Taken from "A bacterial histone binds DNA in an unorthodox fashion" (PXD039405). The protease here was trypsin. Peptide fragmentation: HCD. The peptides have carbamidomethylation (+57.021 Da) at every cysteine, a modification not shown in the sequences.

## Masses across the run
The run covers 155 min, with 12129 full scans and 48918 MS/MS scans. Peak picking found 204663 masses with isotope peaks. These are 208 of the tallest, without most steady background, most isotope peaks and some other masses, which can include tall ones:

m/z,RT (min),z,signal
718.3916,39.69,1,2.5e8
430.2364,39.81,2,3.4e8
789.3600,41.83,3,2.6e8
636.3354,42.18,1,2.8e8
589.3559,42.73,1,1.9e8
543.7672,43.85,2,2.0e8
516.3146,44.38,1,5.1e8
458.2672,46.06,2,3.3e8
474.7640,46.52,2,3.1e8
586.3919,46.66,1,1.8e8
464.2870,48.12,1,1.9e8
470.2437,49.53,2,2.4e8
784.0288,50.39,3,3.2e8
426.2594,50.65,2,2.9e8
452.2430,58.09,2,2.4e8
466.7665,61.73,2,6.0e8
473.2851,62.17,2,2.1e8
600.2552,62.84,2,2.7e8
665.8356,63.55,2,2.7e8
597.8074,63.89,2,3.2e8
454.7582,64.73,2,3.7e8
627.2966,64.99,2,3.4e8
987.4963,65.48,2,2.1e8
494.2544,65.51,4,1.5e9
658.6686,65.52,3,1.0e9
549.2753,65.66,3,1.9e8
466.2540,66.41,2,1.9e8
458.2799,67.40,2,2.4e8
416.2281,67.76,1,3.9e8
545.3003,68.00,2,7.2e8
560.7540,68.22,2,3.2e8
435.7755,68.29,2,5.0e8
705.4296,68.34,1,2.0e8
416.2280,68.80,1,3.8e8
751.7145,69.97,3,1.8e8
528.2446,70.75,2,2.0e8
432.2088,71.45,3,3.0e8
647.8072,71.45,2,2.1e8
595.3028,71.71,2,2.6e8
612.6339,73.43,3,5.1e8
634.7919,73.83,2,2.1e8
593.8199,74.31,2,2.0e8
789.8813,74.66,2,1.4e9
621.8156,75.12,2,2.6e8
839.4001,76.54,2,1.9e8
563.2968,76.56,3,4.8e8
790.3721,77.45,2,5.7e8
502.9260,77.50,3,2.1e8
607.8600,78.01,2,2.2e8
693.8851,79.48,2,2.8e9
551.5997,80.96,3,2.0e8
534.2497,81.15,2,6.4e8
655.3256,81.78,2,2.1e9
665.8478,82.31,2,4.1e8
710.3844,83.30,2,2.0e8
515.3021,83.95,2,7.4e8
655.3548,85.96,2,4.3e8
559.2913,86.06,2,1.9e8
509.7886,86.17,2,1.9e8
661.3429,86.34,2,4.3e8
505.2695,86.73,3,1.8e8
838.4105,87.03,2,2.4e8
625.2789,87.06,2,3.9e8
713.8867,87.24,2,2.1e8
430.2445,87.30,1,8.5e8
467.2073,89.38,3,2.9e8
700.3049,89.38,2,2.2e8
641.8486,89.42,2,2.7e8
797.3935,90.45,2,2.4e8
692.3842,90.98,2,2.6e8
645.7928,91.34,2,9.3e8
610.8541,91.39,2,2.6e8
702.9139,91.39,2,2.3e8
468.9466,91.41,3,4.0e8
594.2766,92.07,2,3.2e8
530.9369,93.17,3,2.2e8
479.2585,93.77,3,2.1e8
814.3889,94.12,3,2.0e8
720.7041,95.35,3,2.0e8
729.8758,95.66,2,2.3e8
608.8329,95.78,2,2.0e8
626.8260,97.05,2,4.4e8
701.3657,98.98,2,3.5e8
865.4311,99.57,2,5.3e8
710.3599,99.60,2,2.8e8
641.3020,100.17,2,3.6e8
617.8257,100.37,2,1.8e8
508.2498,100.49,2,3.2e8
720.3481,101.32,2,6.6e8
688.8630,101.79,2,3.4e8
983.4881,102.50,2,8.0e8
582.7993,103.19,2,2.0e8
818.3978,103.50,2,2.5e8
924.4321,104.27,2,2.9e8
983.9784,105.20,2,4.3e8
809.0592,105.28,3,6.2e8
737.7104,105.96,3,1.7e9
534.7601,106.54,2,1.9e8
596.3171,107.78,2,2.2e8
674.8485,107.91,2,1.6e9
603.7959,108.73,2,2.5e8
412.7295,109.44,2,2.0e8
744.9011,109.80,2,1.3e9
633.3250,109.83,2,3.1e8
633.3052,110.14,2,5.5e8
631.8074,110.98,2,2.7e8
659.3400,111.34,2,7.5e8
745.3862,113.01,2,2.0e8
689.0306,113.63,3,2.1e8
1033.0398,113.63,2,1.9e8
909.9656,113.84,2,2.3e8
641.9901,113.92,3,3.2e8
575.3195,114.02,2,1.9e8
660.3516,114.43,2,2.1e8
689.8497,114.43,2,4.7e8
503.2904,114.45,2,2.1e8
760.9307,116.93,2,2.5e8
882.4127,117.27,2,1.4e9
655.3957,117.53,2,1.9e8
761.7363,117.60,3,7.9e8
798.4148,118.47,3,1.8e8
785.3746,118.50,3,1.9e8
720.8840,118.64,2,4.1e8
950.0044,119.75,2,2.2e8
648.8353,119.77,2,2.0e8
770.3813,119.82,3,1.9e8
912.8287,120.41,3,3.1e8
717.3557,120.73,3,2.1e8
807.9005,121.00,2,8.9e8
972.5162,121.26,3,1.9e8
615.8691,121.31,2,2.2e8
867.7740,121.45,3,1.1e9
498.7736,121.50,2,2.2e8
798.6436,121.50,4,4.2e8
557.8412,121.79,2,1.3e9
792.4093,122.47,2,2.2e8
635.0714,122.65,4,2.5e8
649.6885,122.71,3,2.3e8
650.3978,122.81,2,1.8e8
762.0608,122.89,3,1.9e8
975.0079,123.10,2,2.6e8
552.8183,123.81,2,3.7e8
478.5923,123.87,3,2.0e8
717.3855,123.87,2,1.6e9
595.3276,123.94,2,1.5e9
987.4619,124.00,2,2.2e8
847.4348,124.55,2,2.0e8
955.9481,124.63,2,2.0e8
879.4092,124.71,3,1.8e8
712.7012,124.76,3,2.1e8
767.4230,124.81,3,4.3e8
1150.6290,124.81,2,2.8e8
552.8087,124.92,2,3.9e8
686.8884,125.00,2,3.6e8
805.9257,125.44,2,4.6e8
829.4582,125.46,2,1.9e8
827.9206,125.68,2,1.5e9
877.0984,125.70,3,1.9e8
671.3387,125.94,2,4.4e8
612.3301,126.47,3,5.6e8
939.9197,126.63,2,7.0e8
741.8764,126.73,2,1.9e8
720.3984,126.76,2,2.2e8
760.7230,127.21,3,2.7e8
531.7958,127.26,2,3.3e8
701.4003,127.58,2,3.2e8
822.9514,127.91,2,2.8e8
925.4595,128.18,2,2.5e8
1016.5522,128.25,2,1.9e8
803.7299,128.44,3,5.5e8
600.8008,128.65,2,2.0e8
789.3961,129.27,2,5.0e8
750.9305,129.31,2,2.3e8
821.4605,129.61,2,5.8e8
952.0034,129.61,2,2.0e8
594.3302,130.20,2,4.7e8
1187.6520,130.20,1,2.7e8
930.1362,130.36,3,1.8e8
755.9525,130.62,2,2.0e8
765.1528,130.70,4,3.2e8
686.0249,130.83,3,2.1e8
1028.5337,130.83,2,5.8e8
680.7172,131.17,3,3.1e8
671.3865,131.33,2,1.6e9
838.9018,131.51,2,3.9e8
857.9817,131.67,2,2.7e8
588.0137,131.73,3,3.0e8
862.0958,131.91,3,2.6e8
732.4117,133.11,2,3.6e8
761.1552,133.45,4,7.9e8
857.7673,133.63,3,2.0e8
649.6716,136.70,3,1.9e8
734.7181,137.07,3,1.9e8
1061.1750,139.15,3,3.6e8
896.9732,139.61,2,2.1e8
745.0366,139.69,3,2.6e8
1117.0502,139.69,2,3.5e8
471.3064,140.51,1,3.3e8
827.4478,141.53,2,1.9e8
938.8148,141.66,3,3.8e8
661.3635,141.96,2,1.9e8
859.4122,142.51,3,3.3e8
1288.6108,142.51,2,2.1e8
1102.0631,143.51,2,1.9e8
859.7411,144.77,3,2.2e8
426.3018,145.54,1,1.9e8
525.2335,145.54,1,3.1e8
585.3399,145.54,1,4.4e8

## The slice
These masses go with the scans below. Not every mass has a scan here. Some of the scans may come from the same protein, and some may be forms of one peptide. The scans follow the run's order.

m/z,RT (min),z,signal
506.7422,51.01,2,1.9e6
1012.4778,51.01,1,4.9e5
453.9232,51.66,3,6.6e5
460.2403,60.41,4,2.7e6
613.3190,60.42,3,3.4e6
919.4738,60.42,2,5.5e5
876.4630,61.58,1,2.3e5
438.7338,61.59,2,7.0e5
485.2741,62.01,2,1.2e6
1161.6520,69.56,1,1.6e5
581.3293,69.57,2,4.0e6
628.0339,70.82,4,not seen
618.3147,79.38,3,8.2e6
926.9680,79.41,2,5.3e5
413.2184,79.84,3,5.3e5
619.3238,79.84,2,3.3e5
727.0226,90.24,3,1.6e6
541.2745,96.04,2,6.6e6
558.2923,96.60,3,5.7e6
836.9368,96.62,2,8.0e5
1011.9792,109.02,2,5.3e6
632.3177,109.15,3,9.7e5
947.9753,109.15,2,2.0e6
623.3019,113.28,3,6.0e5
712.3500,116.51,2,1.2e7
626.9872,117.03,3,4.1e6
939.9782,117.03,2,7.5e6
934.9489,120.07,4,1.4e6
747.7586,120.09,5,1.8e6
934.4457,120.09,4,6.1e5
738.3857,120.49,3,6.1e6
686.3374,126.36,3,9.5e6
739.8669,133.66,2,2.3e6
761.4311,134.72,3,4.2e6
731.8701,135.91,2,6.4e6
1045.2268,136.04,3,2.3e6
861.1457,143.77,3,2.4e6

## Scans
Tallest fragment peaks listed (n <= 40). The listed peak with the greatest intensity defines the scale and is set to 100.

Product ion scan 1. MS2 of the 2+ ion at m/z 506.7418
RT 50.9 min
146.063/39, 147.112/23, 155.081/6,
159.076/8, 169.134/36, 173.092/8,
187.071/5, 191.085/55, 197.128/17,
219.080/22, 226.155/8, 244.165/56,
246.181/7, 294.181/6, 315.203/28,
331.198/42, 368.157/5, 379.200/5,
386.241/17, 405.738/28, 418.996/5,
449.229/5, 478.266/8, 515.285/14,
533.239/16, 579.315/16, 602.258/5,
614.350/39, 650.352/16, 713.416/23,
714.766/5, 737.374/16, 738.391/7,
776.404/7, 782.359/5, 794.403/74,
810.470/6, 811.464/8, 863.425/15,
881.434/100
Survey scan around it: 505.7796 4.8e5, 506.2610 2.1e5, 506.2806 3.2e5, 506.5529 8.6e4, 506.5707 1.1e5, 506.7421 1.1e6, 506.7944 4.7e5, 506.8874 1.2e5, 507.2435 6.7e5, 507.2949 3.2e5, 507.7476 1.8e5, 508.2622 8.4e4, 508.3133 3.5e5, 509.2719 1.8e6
Interpreted peaks:
* 147.112 = y1+ +K
* 244.165 = y2+ +P
* 331.198 = y3+ +S
* 478.266 = y4+ +F
* 579.315 = y5+ +T
* 650.352 = y6+ +A
* 737.374 = y7+ +S
* 794.403 = y8+ +G
* 881.434 = y9+ +S
* 219.080 = b2+ +MS
* 226.155 = y2-H2O+
* 863.425 = y9-H2O+
* 191.085 = a2+
* 155.081 = internal AT-H2O
* 159.076 = internal SA
* 173.092 = internal AT
Ranked matches:
1. MSGSATFSPK | high
Apparently also in the isolation window: EAPVVEAPAK/2 at m/z 505.78, with y3+ 315.203, y4+ 386.241, y5+ 515.285, y6+ 614.350, y7+ 713.416, y8+ 810.470

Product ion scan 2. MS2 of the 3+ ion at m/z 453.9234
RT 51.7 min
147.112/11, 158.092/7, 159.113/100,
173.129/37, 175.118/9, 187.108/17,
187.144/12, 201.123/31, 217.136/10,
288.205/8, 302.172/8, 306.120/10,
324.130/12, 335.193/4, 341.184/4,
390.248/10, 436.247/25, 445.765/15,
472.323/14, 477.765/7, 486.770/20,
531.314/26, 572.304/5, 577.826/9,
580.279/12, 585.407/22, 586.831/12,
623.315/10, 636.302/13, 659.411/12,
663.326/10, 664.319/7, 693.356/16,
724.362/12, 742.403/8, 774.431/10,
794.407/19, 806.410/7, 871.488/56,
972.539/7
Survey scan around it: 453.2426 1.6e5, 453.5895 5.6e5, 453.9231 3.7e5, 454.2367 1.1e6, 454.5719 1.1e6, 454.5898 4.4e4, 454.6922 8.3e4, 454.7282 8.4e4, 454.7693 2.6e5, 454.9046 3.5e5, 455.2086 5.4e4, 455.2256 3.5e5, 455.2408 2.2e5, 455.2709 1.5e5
Interpreted peaks:
* 147.112 = y1+ +K
* 335.193 = y3+ +ST
* 531.314 = y5+ +PV
* 659.411 = y6+ +K
* 774.431 = y7+ +D
* 871.488 = y8+ +P
* 436.247 = y8++
* 972.539 = y9+ +T
* 486.770 = y9++
* 586.831 = y11++ +SL
* 187.108 = b2+ +SV
* 477.765 = y9-H2O++
* 577.826 = y11-H2O++
* 159.113 = a2+
* 173.129 = internal SL-CO
* 201.123 = internal SL
* 302.172 = internal SLT
* 341.184 = internal PDK
Ranked matches:
1. SVSLTPDKPVSTK at M+1 | high

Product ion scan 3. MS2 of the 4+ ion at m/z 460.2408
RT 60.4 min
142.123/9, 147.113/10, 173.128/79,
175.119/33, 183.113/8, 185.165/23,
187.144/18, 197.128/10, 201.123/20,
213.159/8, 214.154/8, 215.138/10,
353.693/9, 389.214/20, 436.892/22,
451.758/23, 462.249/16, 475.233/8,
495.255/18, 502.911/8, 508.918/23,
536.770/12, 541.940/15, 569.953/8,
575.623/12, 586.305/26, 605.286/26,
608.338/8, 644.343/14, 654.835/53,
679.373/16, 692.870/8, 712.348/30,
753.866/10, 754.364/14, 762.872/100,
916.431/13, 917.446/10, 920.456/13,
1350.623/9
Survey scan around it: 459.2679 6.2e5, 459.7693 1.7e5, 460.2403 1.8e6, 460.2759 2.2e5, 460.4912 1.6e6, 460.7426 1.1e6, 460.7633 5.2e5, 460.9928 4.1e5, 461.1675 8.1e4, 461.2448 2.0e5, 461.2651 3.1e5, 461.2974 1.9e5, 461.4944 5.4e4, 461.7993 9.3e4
Interpreted peaks:
* 175.119 = y1+ +R
* 389.214 = y3+ +VD
* 605.286 = y5+ +SE
* 916.431 = y8+ +PVD
* 536.770 = y9++ +R
* 586.305 = y10++ +V
* 654.835 = y11++ +H
* 436.892 = y11+++
* 712.348 = y12++ +D
* 475.233 = y12+++
* 762.872 = y13++ +T
* 508.918 = y13+++
* 541.940 = y14+++ +V
* 575.623 = y15+++ +T
* 215.138 = b2+ +LT
* 753.866 = y13-H2O++
* 754.364 = y13-NH3++
* 197.128 = b2-H2O+
* 187.144 = a2+
* 173.128 = internal TV-CO
* 183.113 = internal TV-H2O
* 201.123 = internal TV
Ranked matches:
1. LTVTDHVRPVDSEVDR | high

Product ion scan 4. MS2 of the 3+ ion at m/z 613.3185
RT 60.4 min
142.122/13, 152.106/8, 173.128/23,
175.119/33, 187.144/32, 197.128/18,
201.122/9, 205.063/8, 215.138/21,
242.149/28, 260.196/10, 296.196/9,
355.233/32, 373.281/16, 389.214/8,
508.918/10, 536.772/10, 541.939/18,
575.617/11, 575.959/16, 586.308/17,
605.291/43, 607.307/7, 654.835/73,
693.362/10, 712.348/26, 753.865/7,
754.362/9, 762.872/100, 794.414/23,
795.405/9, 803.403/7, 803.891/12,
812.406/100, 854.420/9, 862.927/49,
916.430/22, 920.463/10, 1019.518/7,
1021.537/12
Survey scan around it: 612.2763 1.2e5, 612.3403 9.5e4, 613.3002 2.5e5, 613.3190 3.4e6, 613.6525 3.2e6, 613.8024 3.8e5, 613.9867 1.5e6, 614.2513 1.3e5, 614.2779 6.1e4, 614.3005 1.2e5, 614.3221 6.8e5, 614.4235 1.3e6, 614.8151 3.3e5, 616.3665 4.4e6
Same neutral mass as scan 3, in a different charge state and at about the same time. Recurring here: scan 3's y8+, y9++, y10++, y11++, y12++, y13++, y13+++ and y14+++.
Interpreted peaks:
* 175.119 = y1+ +R
* 389.214 = y3+ +VD
* 605.291 = y5+ +SE
* 916.430 = y8+ +PVD
* 536.772 = y9++ +R
* 586.308 = y10++ +V
* 654.835 = y11++ +H
* 712.348 = y12++ +D
* 762.872 = y13++ +T
* 508.918 = y13+++
* 812.406 = y14++ +V
* 541.939 = y14+++
* 862.927 = y15++ +T
* 215.138 = b2+ +LT
* 753.865 = y13-H2O++
* 754.362 = y13-NH3++
* 803.403 = y14-H2O++
* 803.891 = y14-NH3++
* 854.420 = y15-NH3++
* 197.128 = b2-H2O+
* 296.196 = b3-H2O+
* 187.144 = a2+
* 173.128 = internal TV-CO
* 201.122 = internal TV
Ranked matches:
1. LTVTDHVRPVDSEVDR | high

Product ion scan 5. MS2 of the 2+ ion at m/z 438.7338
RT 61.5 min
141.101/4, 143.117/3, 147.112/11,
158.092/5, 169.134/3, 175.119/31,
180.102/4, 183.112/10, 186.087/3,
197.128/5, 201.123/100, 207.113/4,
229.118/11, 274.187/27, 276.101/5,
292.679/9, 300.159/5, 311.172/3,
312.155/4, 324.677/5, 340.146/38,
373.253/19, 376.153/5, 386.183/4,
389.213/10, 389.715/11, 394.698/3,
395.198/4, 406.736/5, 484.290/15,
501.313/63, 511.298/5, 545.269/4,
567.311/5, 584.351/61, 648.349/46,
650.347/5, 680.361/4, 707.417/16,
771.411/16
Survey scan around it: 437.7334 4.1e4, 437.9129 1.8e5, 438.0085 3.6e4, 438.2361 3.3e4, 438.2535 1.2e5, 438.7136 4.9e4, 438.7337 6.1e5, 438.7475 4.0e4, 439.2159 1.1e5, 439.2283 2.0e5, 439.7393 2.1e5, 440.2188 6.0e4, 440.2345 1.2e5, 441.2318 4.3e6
Interpreted peaks:
* 175.119 = y1+ +R
* 274.187 = y2+ +V
* 373.253 = y3+ +V
* 501.313 = y4+ +Q
* 648.349 = y5+ +M[Oxidation]
* 324.677 = y5++
* 229.118 = b2+ +DL
* 376.153 = b3+ +M[Oxidation]
* 158.092 = y1-NH3+
* 484.290 = y4-NH3+
* 584.351 = y5-CH4SO+
* 292.679 = y5-CH4SO++
* 312.155 = b3-CH4SO+
* 201.123 = a2+
* 406.736 = precursor-CH4SO++
* 276.101 = internal M[Oxidation]Q
Ranked matches:
1. DLM[Oxidation]QVVR | high

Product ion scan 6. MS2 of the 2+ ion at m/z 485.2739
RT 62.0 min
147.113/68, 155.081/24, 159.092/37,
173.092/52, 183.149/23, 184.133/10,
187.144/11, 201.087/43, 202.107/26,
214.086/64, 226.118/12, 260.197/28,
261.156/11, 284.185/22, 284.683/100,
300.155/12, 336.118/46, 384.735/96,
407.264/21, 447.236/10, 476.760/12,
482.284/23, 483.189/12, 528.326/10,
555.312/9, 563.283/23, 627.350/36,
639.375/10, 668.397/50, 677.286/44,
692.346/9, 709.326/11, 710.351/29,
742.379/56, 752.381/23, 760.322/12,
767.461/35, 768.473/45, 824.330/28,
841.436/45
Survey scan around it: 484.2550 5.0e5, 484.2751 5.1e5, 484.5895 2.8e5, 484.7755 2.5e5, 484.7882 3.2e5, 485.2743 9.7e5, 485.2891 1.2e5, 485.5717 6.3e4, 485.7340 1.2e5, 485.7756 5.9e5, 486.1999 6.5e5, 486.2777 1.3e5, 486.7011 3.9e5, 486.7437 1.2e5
Interpreted peaks:
* 147.113 = y1+ +K
* 260.197 = y2+ +L
* 407.264 = y3+ +F
* 627.350 = y5+ +GY
* 742.379 = y6+ +D
* 563.283 = b5+
* 710.351 = b6+ +F
* 692.346 = b6-H2O+
* 476.760 = precursor-NH3++
* 336.118 = internal DGY
* 483.189 = internal DGYF
Ranked matches:
1. KVDGYFLK | high

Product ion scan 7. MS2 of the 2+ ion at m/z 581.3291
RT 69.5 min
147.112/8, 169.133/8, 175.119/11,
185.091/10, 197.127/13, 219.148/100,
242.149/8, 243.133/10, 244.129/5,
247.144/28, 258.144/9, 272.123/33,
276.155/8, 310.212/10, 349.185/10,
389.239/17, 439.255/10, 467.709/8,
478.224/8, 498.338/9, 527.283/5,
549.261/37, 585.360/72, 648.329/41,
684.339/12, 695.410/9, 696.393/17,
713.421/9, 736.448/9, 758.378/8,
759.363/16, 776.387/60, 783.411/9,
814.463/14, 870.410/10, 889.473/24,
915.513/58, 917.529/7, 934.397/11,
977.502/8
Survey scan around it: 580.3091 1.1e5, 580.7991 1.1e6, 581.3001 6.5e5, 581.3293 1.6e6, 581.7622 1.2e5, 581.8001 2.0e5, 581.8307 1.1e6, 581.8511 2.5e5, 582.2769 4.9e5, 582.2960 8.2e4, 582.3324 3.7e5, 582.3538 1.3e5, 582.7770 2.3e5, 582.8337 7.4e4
Interpreted peaks:
* 147.112 = y1+ +K
* 276.155 = y2+ +E
* 389.239 = y3+ +I
* 585.360 = y5+ +PV
* 713.421 = y6+ +Q
* 814.463 = y7+ +T
* 915.513 = y8+ +T
* 247.144 = b2+ +FV
* 258.144 = y2-H2O+
* 695.410 = y6-H2O+
* 696.393 = y6-NH3+
* 219.148 = a2+
* 169.133 = internal PV-CO
* 197.127 = internal PV
* 243.133 = internal IE
* 310.212 = internal PVI
* 439.255 = internal PVIE
Ranked matches:
1. FVTTQPVIEK | high
Apparently also in the isolation window: GDVIQVAESSR/2 at m/z 580.80, with y1+ 175.119, b3+ 272.123, y3+ 349.185, y4+ 478.224, y5+ 549.261, y6+ 648.329, y7+ 776.387, y8+ 889.473

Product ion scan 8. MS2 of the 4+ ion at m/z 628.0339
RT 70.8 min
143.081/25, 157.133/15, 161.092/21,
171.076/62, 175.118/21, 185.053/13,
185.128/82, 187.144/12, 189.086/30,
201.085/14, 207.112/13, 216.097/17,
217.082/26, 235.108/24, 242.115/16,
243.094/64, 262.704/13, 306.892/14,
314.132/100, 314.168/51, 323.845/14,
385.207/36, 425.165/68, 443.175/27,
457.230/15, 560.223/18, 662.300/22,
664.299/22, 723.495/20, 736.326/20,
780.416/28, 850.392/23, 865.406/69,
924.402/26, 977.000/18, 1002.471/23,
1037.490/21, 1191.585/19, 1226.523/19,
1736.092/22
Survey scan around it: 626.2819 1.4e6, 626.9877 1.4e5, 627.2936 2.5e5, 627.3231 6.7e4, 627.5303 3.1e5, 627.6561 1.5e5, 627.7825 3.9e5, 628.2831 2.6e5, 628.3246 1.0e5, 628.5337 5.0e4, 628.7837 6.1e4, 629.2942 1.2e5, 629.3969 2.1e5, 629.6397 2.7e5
Interpreted peaks: -
Ranked matches: unidentified

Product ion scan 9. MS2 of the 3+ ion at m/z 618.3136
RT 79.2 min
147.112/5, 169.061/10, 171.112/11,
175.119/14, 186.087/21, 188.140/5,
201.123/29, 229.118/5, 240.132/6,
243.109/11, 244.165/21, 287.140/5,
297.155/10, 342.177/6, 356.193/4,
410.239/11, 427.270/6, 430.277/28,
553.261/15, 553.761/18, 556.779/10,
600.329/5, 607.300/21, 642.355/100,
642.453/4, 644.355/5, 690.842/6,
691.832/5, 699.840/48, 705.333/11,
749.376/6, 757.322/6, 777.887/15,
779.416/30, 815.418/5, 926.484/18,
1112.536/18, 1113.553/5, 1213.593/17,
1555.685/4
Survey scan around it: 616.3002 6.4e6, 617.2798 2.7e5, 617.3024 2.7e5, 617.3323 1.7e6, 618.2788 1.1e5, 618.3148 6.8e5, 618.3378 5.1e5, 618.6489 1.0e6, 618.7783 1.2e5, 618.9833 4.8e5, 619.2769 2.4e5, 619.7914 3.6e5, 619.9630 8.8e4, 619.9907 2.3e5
Interpreted peaks:
* 175.119 = y1+ +R
* 430.277 = y4+ +ALA
* 642.355 = y6+ +PD
* 779.416 = y7+ +H
* 926.484 = y8+ +F
* 556.779 = y10++ +GE
* 1213.593 = y11+ +T
* 607.300 = y11++
* 699.840 = y13++ +GQ
* 749.376 = y14++ +V
* 777.887 = y15++ +G
* 171.112 = b2+ +LG
* 356.193 = b4+ +QG
* 690.842 = y13-H2O++
* 186.087 = internal GQ
* 243.109 = internal GQG
* 342.177 = internal GQGV
Ranked matches:
1. LGQGVGQTGEFHPDALAR | high

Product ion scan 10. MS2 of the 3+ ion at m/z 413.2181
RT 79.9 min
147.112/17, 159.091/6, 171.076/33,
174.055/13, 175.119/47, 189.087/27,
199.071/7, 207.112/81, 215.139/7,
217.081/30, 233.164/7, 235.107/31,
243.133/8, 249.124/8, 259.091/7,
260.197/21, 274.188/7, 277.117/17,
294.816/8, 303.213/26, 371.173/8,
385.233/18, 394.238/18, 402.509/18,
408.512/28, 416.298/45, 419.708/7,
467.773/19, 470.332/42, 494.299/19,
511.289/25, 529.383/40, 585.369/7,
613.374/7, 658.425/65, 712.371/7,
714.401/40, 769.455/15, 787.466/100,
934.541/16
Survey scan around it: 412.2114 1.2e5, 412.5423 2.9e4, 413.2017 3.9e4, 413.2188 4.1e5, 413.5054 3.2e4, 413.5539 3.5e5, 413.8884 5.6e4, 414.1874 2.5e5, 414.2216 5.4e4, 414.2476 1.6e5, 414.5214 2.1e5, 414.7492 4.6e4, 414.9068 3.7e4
Interpreted peaks:
* 175.119 = y1+ +R
* 303.213 = y2+ +K
* 416.298 = y3+ +I
* 529.383 = y4+ +I
* 658.425 = y5+ +E
* 787.466 = y6+ +E
* 394.238 = y6++
* 934.541 = y7+ +F
* 467.773 = y7++
* 511.289 = y8++ +S
* 217.081 = b2+ +TD
* 769.455 = y6-H2O+
* 385.233 = y6-H2O++
* 199.071 = b2-H2O+
* 189.087 = a2+
* 207.112 = internal SF-CO
* 215.139 = internal EI-CO
* 235.107 = internal SF
* 243.133 = internal EI
* 249.124 = internal FE-CO
* 259.091 = internal EE
* 277.117 = internal FE
Ranked matches:
1. TDSFEEIIKR | high

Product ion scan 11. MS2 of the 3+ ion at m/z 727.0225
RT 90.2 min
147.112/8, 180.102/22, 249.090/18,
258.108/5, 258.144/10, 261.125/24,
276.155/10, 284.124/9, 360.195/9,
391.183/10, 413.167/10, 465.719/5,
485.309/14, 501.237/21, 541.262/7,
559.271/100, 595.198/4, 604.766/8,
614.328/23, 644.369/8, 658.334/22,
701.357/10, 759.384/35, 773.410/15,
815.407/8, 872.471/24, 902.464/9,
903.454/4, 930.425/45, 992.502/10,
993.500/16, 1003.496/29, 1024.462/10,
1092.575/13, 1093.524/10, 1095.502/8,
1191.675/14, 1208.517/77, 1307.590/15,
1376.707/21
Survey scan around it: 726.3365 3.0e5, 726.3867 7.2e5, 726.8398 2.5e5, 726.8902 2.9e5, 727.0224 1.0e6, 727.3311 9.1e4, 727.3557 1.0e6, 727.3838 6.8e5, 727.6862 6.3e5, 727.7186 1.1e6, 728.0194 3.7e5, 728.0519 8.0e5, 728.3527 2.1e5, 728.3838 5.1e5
Interpreted peaks:
* 147.112 = y1+ +K
* 276.155 = y2+ +E
* 391.183 = y3+ +D
* 559.271 = y5+ +PA
* 658.334 = y6+ +V
* 759.384 = y7+ +T
* 872.471 = y8+ +L
* 501.237 = b4+
* 614.328 = b5+ +L
* 701.357 = b6+ +S
* 815.407 = b7+ +N
* 930.425 = b8+ +D
* 465.719 = b8++
* 1208.517 = b10+ +YD
* 604.766 = b10++
* 1307.590 = b11+ +V
* 258.144 = y2-H2O+
* 541.262 = y5-H2O+
* 284.124 = internal PAD
* 413.167 = internal PADE
Ranked matches:
1. RNTELSNDYDVLTVPADEK | high

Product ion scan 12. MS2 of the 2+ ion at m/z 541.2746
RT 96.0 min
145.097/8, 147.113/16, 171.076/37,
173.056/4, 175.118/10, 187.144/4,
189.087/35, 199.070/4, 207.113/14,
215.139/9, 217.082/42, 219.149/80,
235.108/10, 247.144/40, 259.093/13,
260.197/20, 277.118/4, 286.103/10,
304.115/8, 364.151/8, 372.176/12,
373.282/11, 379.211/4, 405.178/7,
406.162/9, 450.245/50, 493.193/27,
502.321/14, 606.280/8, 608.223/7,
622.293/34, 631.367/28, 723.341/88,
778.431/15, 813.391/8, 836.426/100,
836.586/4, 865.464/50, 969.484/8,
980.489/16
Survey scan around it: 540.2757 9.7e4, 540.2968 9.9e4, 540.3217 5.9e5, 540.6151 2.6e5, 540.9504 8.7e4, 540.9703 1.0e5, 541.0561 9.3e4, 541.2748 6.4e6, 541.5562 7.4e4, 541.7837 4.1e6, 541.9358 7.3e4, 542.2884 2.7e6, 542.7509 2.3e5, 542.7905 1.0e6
Against scan 10, the neutral mass is about 156.10 Da lighter. Shared peaks include scan 10's b2+. Moved by the same mass: that scan's y2+ to 147.113 (y1+ here), y3+ to 260.197 (y2+ here), y4+ to 373.282 (y3+ here), y5+ to 502.321 (y4+ here), y6+ to 631.367 (y5+ here).
Interpreted peaks:
* 147.113 = y1+ +K
* 260.197 = y2+ +I
* 373.282 = y3+ +I
* 502.321 = y4+ +E
* 631.367 = y5+ +E
* 778.431 = y6+ +F
* 865.464 = y7+ +S
* 980.489 = y8+ +D
* 217.082 = b2+ +TD
* 304.115 = b3+ +S
* 199.070 = b2-H2O+
* 286.103 = b3-H2O+
* 189.087 = a2+
* 364.151 = internal SFE
* 372.176 = internal EEI
* 406.162 = internal FEE
* 493.193 = internal SFEE
Ranked matches:
1. TDSFEEIIK | high

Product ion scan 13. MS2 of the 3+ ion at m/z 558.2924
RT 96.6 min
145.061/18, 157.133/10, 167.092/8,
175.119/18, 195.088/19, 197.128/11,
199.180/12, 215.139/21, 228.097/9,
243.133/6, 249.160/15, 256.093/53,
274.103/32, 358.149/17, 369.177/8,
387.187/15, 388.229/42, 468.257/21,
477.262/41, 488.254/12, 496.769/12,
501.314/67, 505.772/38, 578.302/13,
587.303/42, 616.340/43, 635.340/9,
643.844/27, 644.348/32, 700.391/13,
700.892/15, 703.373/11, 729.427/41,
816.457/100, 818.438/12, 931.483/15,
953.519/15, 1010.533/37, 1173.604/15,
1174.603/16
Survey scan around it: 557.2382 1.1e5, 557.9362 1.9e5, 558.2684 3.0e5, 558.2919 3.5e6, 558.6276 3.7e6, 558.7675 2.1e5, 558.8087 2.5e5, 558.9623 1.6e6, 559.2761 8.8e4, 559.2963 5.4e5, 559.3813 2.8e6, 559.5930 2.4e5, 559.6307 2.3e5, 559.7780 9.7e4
Interpreted peaks:
* 175.119 = y1+ +R
* 388.229 = y4+ +GGV
* 501.314 = y5+ +I
* 616.340 = y6+ +D
* 729.427 = y7+ +L
* 816.457 = y8+ +S
* 953.519 = y9+ +H
* 477.262 = y9++
* 1010.533 = y10+ +G
* 505.772 = y10++
* 1173.604 = y11+ +Y
* 587.303 = y11++
* 643.844 = y12++ +L
* 700.391 = y13++ +I
* 145.061 = b2+ +GS
* 274.103 = b3+ +E
* 387.187 = b4+ +I
* 468.257 = y9-H2O++
* 496.769 = y10-H2O++
* 578.302 = y11-H2O++
* 256.093 = b3-H2O+
* 369.177 = b4-H2O+
* 167.092 = internal GH-CO
* 195.088 = internal GH
* 215.139 = internal EI-CO
* 243.133 = internal EI
* 358.149 = internal YGH
* 644.348 = y12++ isotope
* 700.892 = y13++ isotope
* 1174.603 = y11+ isotope
Ranked matches:
1. GSEILYGHSLDIGGVR | high

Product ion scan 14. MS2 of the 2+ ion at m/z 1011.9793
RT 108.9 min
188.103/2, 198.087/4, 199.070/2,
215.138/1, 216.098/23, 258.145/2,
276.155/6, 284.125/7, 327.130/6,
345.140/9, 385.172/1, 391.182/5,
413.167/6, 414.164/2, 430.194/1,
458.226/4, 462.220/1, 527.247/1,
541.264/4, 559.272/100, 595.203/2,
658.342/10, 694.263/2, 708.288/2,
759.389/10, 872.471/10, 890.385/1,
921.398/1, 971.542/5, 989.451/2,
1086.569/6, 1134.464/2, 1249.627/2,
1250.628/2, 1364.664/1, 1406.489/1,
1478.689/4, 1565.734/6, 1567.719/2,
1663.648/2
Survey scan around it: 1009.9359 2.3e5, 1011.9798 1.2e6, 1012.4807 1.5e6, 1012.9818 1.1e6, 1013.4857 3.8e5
Relative to scan 11, this peptide measures about 156.10 Da lighter. Shared peaks include scan 11's y2+, y3+, y5+, y6+, y7+ and y8+. Moved by the same mass: that scan's b4+ to 345.140 (b3+ here), b5+ to 458.226 (b4+ here).
Interpreted peaks:
* 276.155 = y2+ +EK
* 391.182 = y3+ +D
* 462.220 = y4+ +A
* 559.272 = y5+ +P
* 658.342 = y6+ +V
* 759.389 = y7+ +T
* 872.471 = y8+ +L
* 971.542 = y9+ +V
* 1086.569 = y10+ +D
* 1249.627 = y11+ +Y
* 1364.664 = y12+ +D
* 1478.689 = y13+ +N
* 1565.734 = y14+ +S
* 216.098 = b2+ +NT
* 345.140 = b3+ +E
* 458.226 = b4+ +L
* 258.145 = y2-H2O+
* 541.264 = y5-H2O+
* 198.087 = b2-H2O+
* 199.070 = b2-NH3+
* 327.130 = b3-H2O+
* 527.247 = b5-H2O+
* 1134.464 = b10-NH3+
* 188.103 = a2+
* 215.138 = internal LT
* 284.125 = internal PAD
* 413.167 = internal PADE
* 430.194 = internal LSND
* 1250.628 = y11+ isotope
Ranked matches:
1. NTELSNDYDVLTVPADEK | high

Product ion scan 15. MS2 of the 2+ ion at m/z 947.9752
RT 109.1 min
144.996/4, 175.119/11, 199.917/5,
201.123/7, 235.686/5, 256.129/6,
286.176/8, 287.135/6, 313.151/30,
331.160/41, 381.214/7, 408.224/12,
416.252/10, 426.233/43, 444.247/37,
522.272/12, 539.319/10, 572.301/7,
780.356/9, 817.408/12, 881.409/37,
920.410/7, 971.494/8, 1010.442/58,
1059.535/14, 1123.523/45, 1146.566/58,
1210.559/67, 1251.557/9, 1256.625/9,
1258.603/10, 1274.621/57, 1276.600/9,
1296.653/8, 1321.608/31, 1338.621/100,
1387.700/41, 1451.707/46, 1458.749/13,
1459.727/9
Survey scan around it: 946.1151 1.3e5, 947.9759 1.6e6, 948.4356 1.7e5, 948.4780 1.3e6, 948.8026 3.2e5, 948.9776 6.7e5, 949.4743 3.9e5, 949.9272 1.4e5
Interpreted peaks:
* 175.119 = y1+ +R
* 522.272 = y4+ +SM[Oxidation]I
* 780.356 = y6+ +EE
* 881.409 = y7+ +T
* 1010.442 = y8+ +E
* 1123.523 = y9+ +I
* 1210.559 = y10+ +S
* 1338.621 = y11+ +Q
* 1451.707 = y12+ +I
* 444.247 = b5+
* 817.408 = y7-CH4SO+
* 1059.535 = y9-CH4SO+
* 1146.566 = y10-CH4SO+
* 1274.621 = y11-CH4SO+
* 1321.608 = y11-NH3+
* 1387.700 = y12-CH4SO+
* 1458.749 = y13-CH4SO+
* 426.233 = b5-H2O+
* 539.319 = b6-H2O+
* 416.252 = a5+
* 201.123 = internal SI
* 286.176 = internal TAI
* 331.160 = internal GTTA
Ranked matches:
1. IGTTAIQSIETEESM[Oxidation]IR | high

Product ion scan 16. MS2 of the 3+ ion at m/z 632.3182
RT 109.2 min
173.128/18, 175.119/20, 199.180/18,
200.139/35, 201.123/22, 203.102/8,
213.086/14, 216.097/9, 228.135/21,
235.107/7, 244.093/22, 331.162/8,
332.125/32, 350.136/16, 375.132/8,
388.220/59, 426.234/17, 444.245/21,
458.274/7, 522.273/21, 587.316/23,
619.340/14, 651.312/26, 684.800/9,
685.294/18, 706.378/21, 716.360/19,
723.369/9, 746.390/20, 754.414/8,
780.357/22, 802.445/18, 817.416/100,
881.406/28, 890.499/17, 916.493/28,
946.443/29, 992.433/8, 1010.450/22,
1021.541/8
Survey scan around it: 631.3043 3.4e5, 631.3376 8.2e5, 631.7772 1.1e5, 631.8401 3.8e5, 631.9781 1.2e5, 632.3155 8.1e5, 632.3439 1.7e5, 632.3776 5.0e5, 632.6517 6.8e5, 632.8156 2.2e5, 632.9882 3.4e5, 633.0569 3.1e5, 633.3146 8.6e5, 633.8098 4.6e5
The same neutral mass as scan 15, at another charge and at about the same time. Shared peaks include scan 15's b5+, y1+, y4+, y6+, y7+ and y8+.
Interpreted peaks:
* 175.119 = y1+ +R
* 522.273 = y4+ +SM[Oxidation]I
* 651.312 = y5+ +E
* 780.357 = y6+ +E
* 881.406 = y7+ +T
* 1010.450 = y8+ +E
* 444.245 = b5+
* 458.274 = y4-CH4SO+
* 587.316 = y5-CH4SO+
* 716.360 = y6-CH4SO+
* 946.443 = y8-CH4SO+
* 992.433 = y8-H2O+
* 426.234 = b5-H2O+
* 754.414 = b8-H2O+
* 331.162 = internal GTTA
Ranked matches:
1. IGTTAIQSIETEESM[Oxidation]IR | fairly high

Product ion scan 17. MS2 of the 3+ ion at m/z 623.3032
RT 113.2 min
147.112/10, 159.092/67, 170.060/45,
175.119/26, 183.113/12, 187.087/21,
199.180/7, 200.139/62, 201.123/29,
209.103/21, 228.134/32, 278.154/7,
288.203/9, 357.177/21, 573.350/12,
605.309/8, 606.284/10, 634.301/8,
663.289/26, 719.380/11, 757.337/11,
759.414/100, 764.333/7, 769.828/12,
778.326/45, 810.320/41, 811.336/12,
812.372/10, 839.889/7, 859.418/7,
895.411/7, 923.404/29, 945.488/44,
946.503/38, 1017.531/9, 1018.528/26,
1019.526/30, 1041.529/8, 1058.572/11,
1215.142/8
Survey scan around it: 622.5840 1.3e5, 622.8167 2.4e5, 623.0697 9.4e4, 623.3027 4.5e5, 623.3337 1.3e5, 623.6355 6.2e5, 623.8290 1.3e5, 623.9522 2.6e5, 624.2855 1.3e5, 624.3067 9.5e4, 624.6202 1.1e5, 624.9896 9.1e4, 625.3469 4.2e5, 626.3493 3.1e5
Interpreted peaks:
* 175.119 = y1+ +R
* 288.203 = y2+ +L
* 573.350 = y4+ +WV
* 759.414 = y6+ +GE
* 945.488 = y7+ +W
* 1058.572 = y8+ +L
* 209.103 = b2+ +AH
* 663.289 = b7+
* 810.320 = b8+ +M[Oxidation]
* 923.404 = b9+ +L
* 895.411 = a9+
* 159.092 = W immonium
Ranked matches:
1. AHPNGEGM[Oxidation]LWGEWVLR | high

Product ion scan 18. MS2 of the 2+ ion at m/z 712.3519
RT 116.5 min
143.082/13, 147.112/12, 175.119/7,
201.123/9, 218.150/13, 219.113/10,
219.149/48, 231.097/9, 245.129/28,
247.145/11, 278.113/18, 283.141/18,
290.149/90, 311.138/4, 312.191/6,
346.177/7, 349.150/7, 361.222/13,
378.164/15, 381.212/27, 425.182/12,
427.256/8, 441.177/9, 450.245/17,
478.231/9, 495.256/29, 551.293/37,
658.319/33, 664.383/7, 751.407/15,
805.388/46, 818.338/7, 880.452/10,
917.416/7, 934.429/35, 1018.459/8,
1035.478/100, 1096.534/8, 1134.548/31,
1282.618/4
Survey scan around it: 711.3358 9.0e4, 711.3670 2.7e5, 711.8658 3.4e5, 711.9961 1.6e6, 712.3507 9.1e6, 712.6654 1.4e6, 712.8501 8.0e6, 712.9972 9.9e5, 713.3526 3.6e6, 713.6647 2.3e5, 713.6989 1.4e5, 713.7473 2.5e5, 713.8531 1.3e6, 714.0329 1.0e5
Interpreted peaks:
* 147.112 = y1+ +K
* 218.150 = y2+ +A
* 381.212 = y3+ +Y
* 495.256 = y4+ +N
* 658.319 = y5+ +Y
* 805.388 = y6+ +F
* 934.429 = y7+ +E
* 1035.478 = y8+ +T
* 1134.548 = y9+ +V
* 143.082 = b2+ +AA
* 290.149 = b3+ +F
* 201.123 = y2-NH3+
* 478.231 = y4-NH3+
* 1018.459 = y8-NH3+
* 219.113 = internal AF
* 219.149 = internal FV-CO
* 231.097 = internal TE
* 247.145 = internal FV
* 278.113 = internal YN
* 311.138 = internal FY
* 349.150 = internal NYA
* 378.164 = internal TEF
* 425.182 = internal FYN
* 441.177 = internal YNY
Ranked matches:
1. AAFVTEFYNYAK | high

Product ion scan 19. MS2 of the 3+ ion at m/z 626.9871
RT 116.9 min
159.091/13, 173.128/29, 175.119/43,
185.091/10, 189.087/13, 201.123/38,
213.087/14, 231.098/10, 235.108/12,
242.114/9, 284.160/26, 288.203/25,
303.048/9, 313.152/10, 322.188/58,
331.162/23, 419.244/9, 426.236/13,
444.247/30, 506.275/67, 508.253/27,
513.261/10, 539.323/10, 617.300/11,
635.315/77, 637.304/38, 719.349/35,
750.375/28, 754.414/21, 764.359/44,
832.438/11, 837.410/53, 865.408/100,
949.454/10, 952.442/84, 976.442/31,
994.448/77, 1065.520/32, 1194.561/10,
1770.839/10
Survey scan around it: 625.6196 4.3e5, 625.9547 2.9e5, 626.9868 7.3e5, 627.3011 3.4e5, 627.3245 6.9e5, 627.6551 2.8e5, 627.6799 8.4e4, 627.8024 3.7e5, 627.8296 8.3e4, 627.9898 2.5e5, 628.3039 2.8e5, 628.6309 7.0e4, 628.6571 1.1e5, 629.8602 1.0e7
Against scan 16, the neutral mass is about 15.99 Da lighter. Recurring here: that scan's b5+ and y1+. Moved by the same mass: scan 16's y4+ to 506.275, y5+ to 635.315, y6+ to 764.359, y7+ to 865.408, y8+ to 994.448.
Interpreted peaks:
* 175.119 = y1+ +R
* 288.203 = y2+ +I
* 419.244 = y3+ +M
* 506.275 = y4+ +S
* 635.315 = y5+ +E
* 764.359 = y6+ +E
* 865.408 = y7+ +T
* 994.448 = y8+ +E
* 1194.561 = y10+ +SI
* 444.247 = b5+
* 617.300 = y5-H2O+
* 976.442 = y8-H2O+
* 426.236 = b5-H2O+
* 539.323 = b6-H2O+
* 754.414 = b8-H2O+
* 173.128 = internal SI-CO
* 201.123 = internal SI
* 213.087 = internal ET-H2O
* 231.098 = internal ET
* 331.162 = internal GTTA
Ranked matches:
1. IGTTAIQSIETEESMIR | high

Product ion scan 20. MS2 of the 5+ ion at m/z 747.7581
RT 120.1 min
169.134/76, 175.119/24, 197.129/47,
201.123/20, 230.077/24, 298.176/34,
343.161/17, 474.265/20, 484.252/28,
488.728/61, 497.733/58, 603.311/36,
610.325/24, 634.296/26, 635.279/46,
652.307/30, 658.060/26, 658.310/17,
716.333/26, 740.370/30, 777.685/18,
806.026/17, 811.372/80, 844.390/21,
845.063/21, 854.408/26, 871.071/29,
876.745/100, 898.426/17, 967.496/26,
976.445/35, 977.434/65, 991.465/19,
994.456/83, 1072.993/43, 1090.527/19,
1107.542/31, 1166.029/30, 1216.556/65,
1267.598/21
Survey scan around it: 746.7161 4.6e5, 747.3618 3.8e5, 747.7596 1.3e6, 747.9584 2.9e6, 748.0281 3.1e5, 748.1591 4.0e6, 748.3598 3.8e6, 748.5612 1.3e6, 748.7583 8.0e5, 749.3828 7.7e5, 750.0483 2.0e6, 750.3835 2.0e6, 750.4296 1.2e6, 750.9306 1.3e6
Interpreted peaks:
* 175.119 = y1+ +R
* 474.265 = y4+ +EAV
* 603.311 = y5+ +E
* 740.370 = y6+ +H
* 854.408 = y7+ +N
* 967.496 = y8+ +L
* 484.252 = y8++
* 1267.598 = y11+ +NAD
* 634.296 = y11++
* 898.426 = y15++
* 991.465 = y17++ +AD
* 1072.993 = y18++ +Y
* 1166.029 = y19++ +W
* 777.685 = y19+++
* 1216.556 = y20++ +T
* 811.372 = y20+++
* 844.390 = y21+++ +V
* 876.745 = y22+++ +P
* 652.307 = b6+
* 994.456 = b9+ +IND
* 497.733 = b9++
* 1107.542 = b10+ +I
* 635.279 = b6-NH3+
* 976.445 = b9-H2O+
* 977.434 = b9-NH3+
* 488.728 = b9-H2O++
* 1090.527 = b10-NH3+
* 169.134 = internal PV-CO
* 197.129 = internal PV
* 201.123 = internal VT
* 230.077 = internal ND
* 298.176 = internal PVT
* 343.161 = internal IND
Ranked matches:
1. QESHGLINDIPVTWYADRDWANADLNHEEAVR | high

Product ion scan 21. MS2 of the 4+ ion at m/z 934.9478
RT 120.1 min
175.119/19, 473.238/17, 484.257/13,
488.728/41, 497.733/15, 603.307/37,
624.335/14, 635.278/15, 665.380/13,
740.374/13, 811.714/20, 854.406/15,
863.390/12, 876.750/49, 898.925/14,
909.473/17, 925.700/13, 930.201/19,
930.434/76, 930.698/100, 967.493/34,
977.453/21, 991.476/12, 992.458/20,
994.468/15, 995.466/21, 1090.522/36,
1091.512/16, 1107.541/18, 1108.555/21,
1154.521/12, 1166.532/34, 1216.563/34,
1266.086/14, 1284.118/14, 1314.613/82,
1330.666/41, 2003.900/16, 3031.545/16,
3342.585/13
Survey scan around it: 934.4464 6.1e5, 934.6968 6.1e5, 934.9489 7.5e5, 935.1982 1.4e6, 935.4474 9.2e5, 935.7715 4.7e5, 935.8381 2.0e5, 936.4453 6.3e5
Interpreted peaks:
* 175.119 = y1+ +R
* 603.307 = y5+
* 740.374 = y6+ +H
* 854.406 = y7+ +N
* 967.493 = y8+ +L
* 484.257 = y8++
* 991.476 = y17++
* 1216.563 = y20++ +TWY
* 1266.086 = y21++ +V
* 1314.613 = y22++ +P
* 876.750 = y22+++
* 994.468 = b9+
* 497.733 = b9++
* 1107.541 = b10+ +I
* 1154.521 = b30+++
* 635.278 = b6-NH3+
* 488.728 = b9-H2O++
* 1090.522 = b10-NH3+
* 930.201 = precursor-NH3++++
* 995.466 = b9+ isotope
Ranked matches:
1. QESHGLINDIPVTWYADRDWANADLNHEEAVR at M+2 | fairly high

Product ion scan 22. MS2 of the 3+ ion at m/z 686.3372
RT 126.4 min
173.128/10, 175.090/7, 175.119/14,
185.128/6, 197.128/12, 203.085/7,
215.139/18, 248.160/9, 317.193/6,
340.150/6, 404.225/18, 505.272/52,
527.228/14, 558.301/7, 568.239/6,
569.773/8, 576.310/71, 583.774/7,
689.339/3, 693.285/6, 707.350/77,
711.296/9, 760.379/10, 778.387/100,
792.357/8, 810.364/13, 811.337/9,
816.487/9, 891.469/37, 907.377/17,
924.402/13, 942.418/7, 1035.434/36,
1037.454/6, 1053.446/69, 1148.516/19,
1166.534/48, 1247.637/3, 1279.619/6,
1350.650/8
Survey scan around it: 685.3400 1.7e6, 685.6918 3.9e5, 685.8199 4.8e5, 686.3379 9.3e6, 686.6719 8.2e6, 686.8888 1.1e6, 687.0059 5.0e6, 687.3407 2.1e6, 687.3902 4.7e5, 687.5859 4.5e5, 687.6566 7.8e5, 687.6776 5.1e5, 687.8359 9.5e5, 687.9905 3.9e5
Interpreted peaks:
* 175.119 = y1+ +R
* 317.193 = y3+ +AA
* 404.225 = y4+ +S
* 505.272 = y5+ +T
* 576.310 = y6+ +A
* 707.350 = y7+ +M
* 778.387 = y8+ +A
* 891.469 = y9+ +L
* 1247.637 = y12+ +DQI
* 711.296 = b6+
* 810.364 = b7+ +V
* 1053.446 = b9+ +DQ
* 527.228 = b9++
* 1166.534 = b10+ +I
* 583.774 = b10++
* 1279.619 = b11+ +L
* 1350.650 = b12+ +A
* 558.301 = y6-H2O+
* 689.339 = y7-H2O+
* 760.379 = y8-H2O+
* 340.150 = b3-H2O+
* 693.285 = b6-H2O+
* 792.357 = b7-H2O+
* 907.377 = b8-H2O+
* 1035.434 = b9-H2O+
* 1148.516 = b10-H2O+
* 215.139 = a2+
* 175.090 = internal AM-CO
* 185.128 = internal LA
* 203.085 = internal AM
Ranked matches:
1. EIDSEHVDQILAMATSAAR | high

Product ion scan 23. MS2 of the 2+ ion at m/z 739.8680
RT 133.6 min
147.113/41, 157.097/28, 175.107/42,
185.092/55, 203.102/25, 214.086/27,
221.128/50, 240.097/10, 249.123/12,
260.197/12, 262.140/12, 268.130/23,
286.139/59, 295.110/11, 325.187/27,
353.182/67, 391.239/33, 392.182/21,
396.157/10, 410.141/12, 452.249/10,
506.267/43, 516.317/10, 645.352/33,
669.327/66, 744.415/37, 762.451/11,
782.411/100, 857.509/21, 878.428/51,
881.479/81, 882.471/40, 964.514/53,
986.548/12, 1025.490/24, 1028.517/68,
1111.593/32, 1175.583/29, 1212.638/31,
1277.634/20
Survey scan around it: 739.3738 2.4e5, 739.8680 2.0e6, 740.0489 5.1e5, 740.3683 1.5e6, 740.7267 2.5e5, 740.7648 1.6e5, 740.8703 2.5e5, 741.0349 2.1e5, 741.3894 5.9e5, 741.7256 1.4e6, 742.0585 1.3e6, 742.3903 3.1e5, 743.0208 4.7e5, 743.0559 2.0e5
Interpreted peaks:
* 147.113 = y1+ +K
* 260.197 = y2+ +L
* 391.239 = y3+ +M
* 506.267 = y4+ +D
* 669.327 = y5+ +Y
* 782.411 = y6+ +L
* 881.479 = y7+ +V
* 1028.517 = y8+ +M[Oxidation]
* 1175.583 = y9+ +F
* 203.102 = b2+ +TT
* 964.514 = y8-CH4SO+
* 1111.593 = y9-CH4SO+
* 1212.638 = y10-CH4SO+
* 185.092 = b2-H2O+
* 286.139 = b3-H2O+
* 175.107 = a2+
* 221.128 = internal TF-CO
* 249.123 = internal TF
* 295.110 = internal FM[Oxidation]
* 392.182 = internal LYD
* 396.157 = internal TFM[Oxidation]
* 410.141 = internal YDM
Ranked matches:
1. TTTFM[Oxidation]VLYDMLK | high

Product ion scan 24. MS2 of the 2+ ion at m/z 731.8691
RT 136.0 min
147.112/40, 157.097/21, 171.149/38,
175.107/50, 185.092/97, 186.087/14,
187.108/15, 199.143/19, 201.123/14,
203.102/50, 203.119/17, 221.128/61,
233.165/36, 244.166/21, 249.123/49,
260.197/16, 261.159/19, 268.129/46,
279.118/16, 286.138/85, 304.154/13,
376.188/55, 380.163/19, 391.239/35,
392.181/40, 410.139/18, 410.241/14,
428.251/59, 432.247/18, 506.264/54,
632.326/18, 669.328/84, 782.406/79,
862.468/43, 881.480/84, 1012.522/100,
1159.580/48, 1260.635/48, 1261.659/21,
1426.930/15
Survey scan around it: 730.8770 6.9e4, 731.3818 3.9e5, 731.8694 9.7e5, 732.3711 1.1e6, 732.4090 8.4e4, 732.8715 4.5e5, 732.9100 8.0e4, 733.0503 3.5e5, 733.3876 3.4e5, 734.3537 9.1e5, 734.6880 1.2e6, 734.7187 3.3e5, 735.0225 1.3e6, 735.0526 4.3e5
Compared with scan 23, the neutral mass is about 16.00 Da lighter. Recurring here: that scan's b2+, y1+, y2+, y3+, y4+, y5+, y6+ and y7+. Moved by the same mass: scan 23's y8+ to 1012.522, y9+ to 1159.580.
Interpreted peaks:
* 147.112 = y1+ +K
* 260.197 = y2+ +L
* 391.239 = y3+ +M
* 506.264 = y4+ +D
* 669.328 = y5+ +Y
* 782.406 = y6+ +L
* 881.480 = y7+ +V
* 1012.522 = y8+ +M
* 1159.580 = y9+ +F
* 1260.635 = y10+ +T
* 203.102 = b2+ +TT
* 304.154 = b3+ +T
* 185.092 = b2-H2O+
* 286.138 = b3-H2O+
* 175.107 = a2+
* 221.128 = internal TF-CO
* 249.123 = internal TF
* 279.118 = internal FM
* 380.163 = internal TFM
* 392.181 = internal LYD
* 410.139 = internal YDM
Ranked matches:
1. TTTFMVLYDMLK | high

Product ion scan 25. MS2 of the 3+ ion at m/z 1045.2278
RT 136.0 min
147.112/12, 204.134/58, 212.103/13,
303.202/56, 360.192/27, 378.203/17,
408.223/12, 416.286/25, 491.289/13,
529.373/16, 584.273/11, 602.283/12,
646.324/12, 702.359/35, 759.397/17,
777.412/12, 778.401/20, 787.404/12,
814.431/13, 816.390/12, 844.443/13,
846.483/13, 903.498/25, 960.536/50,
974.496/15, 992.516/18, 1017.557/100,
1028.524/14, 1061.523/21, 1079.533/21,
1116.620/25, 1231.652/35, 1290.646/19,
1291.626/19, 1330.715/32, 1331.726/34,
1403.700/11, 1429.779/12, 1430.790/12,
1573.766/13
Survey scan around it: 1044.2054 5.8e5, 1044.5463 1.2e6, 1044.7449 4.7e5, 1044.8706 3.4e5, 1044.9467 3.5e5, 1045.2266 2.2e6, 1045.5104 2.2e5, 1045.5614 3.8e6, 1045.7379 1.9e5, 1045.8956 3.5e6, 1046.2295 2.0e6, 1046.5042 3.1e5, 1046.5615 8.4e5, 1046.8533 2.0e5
Interpreted peaks:
* 147.112 = y1+ +K
* 204.134 = y2+ +G
* 303.202 = y3+ +V
* 416.286 = y4+ +I
* 529.373 = y5+ +L
* 846.483 = y8+ +STE
* 903.498 = y9+ +G
* 960.536 = y10+ +G
* 1017.557 = y11+ +G
* 1116.620 = y12+ +V
* 1231.652 = y13+ +D
* 1330.715 = y14+ +V
* 1429.779 = y15+ +V
* 378.203 = b3+ +ITY
* 491.289 = b4+ +L
* 777.412 = b8+
* 992.516 = b11+ +GSA
* 1079.533 = b12+ +S
* 1290.646 = b14+ +PN
* 1403.700 = b15+ +L
* 360.192 = b3-H2O+
* 759.397 = b8-H2O+
* 974.496 = b11-H2O+
* 1061.523 = b12-H2O+
* 1573.766 = b17-H2O+
* 212.103 = internal PN
* 1331.726 = y14+ isotope
* 1430.790 = y15+ isotope
Ranked matches:
1. ITYLGGTAGSASPNLTSLVVDVGGGSTELIVGK | high

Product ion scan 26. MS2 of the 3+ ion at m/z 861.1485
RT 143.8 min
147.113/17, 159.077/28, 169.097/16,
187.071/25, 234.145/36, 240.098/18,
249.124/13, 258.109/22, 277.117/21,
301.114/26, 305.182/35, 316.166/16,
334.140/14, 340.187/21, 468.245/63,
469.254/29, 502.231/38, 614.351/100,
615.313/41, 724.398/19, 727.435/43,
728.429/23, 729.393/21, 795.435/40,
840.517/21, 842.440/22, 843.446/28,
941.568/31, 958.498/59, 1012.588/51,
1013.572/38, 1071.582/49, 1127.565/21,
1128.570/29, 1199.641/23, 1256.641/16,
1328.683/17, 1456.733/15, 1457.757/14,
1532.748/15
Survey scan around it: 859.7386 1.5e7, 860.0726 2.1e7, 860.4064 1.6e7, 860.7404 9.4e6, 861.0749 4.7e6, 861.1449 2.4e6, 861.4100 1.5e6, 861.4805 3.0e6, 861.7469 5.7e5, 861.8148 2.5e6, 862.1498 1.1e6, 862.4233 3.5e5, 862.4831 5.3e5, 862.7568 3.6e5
Interpreted peaks:
* 147.113 = y1+ +K
* 614.351 = y5+
* 727.435 = y6+ +L
* 840.517 = y7+ +I
* 941.568 = y8+ +T
* 724.398 = b6+
* 795.435 = b7+ +A
* 958.498 = b8+ +Y
* 1071.582 = b9+ +I
* 1199.641 = b10+ +Q
* 1328.683 = b11+ +E
* 1456.733 = b12+ +Q
* 240.098 = internal QE-H2O
* 258.109 = internal QE
* 340.187 = internal PLE
* 468.245 = internal PEIQ
Ranked matches:
1. DRIPLEAYIQEQLATILPEIQK | high

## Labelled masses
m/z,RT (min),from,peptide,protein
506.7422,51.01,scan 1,MSGSATFSPK,Protein-tyrosine phosphatase 2 (Q6MNP0)
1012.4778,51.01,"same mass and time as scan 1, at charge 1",MSGSATFSPK,Protein-tyrosine phosphatase 2 (Q6MNP0)
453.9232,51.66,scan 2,SVSLTPDKPVSTK at M+1,Protein-tyrosine phosphatase 2 (Q6MNP0)
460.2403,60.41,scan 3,LTVTDHVRPVDSEVDR,Protein-tyrosine phosphatase 2 (Q6MNP0)
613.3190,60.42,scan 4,LTVTDHVRPVDSEVDR,Protein-tyrosine phosphatase 2 (Q6MNP0)
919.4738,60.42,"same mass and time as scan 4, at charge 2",LTVTDHVRPVDSEVDR,Protein-tyrosine phosphatase 2 (Q6MNP0)
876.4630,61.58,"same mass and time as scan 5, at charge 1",DLM[Oxidation]QVVR,Ppx/GppA phosphatase N-terminal domain-containing protein (Q6MRL6)
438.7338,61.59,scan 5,DLM[Oxidation]QVVR,Ppx/GppA phosphatase N-terminal domain-containing protein (Q6MRL6)
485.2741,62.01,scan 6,KVDGYFLK,Ppx/GppA phosphatase N-terminal domain-containing protein (Q6MRL6)
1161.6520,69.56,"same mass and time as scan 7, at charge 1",FVTTQPVIEK,Ppx/GppA phosphatase N-terminal domain-containing protein (Q6MRL6)
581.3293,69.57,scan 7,FVTTQPVIEK,Ppx/GppA phosphatase N-terminal domain-containing protein (Q6MRL6)
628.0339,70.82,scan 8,unlabelled,-
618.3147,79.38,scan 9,LGQGVGQTGEFHPDALAR,Ppx/GppA phosphatase N-terminal domain-containing protein (Q6MRL6)
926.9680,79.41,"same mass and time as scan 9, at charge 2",LGQGVGQTGEFHPDALAR,Ppx/GppA phosphatase N-terminal domain-containing protein (Q6MRL6)
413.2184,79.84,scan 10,TDSFEEIIKR,Protein-tyrosine phosphatase 2 (Q6MNP0)
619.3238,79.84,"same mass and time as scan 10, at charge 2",TDSFEEIIKR,Protein-tyrosine phosphatase 2 (Q6MNP0)
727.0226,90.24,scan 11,RNTELSNDYDVLTVPADEK,Protein-tyrosine phosphatase 2 (Q6MNP0)
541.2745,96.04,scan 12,TDSFEEIIK,Protein-tyrosine phosphatase 2 (Q6MNP0)
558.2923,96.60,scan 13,GSEILYGHSLDIGGVR,Ppx/GppA phosphatase N-terminal domain-containing protein (Q6MRL6)
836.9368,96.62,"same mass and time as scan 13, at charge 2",GSEILYGHSLDIGGVR,Ppx/GppA phosphatase N-terminal domain-containing protein (Q6MRL6)
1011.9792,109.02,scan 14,NTELSNDYDVLTVPADEK,Protein-tyrosine phosphatase 2 (Q6MNP0)
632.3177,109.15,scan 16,IGTTAIQSIETEESM[Oxidation]IR,Protein-tyrosine phosphatase 2 (Q6MNP0)
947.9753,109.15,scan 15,IGTTAIQSIETEESM[Oxidation]IR,Protein-tyrosine phosphatase 2 (Q6MNP0)
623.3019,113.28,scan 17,AHPNGEGM[Oxidation]LWGEWVLR,Protein-tyrosine phosphatase 2 (Q6MNP0)
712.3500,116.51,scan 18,AAFVTEFYNYAK,Protein-tyrosine phosphatase 2 (Q6MNP0)
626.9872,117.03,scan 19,IGTTAIQSIETEESMIR,Protein-tyrosine phosphatase 2 (Q6MNP0)
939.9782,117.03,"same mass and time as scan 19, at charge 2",IGTTAIQSIETEESMIR,Protein-tyrosine phosphatase 2 (Q6MNP0)
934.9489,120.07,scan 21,QESHGLINDIPVTWYADRDWANADLNHEEAVR at M+2,Protein-tyrosine phosphatase 2 (Q6MNP0)
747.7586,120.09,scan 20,QESHGLINDIPVTWYADRDWANADLNHEEAVR,Protein-tyrosine phosphatase 2 (Q6MNP0)
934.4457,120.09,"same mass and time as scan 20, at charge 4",QESHGLINDIPVTWYADRDWANADLNHEEAVR,Protein-tyrosine phosphatase 2 (Q6MNP0)
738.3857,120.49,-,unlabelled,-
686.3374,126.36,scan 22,EIDSEHVDQILAMATSAAR,Ppx/GppA phosphatase N-terminal domain-containing protein (Q6MRL6)
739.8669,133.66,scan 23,TTTFM[Oxidation]VLYDMLK,Protein-tyrosine phosphatase 2 (Q6MNP0)
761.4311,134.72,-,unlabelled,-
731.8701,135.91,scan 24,TTTFMVLYDMLK,Protein-tyrosine phosphatase 2 (Q6MNP0)
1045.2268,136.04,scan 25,ITYLGGTAGSASPNLTSLVVDVGGGSTELIVGK,Ppx/GppA phosphatase N-terminal domain-containing protein (Q6MRL6)
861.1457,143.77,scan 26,DRIPLEAYIQEQLATILPEIQK,Ppx/GppA phosphatase N-terminal domain-containing protein (Q6MRL6)

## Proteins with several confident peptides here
- Scans 1, 2, 3, 4, 10, 11, 12, 14, 15, 16, 17, 18, 19, 20, 21, 23 and 24: 12 peptides of Protein-tyrosine phosphatase 2 (Bd1204, Q6MNP0). These scans cover residues 20-32, 70-79, 102-133, 148-164, 173-188, 213-224, 228-255 and 266-293 of its 293 residues.
- Scans 5, 6, 7, 9, 13, 22, 25 and 26: 8 peptides of Ppx/GppA phosphatase N-terminal domain-containing protein (Bd0061, Q6MRL6). These scans cover residues 32-56, 67-85, 115-163, 168-199 and 227-234 of its 304 residues.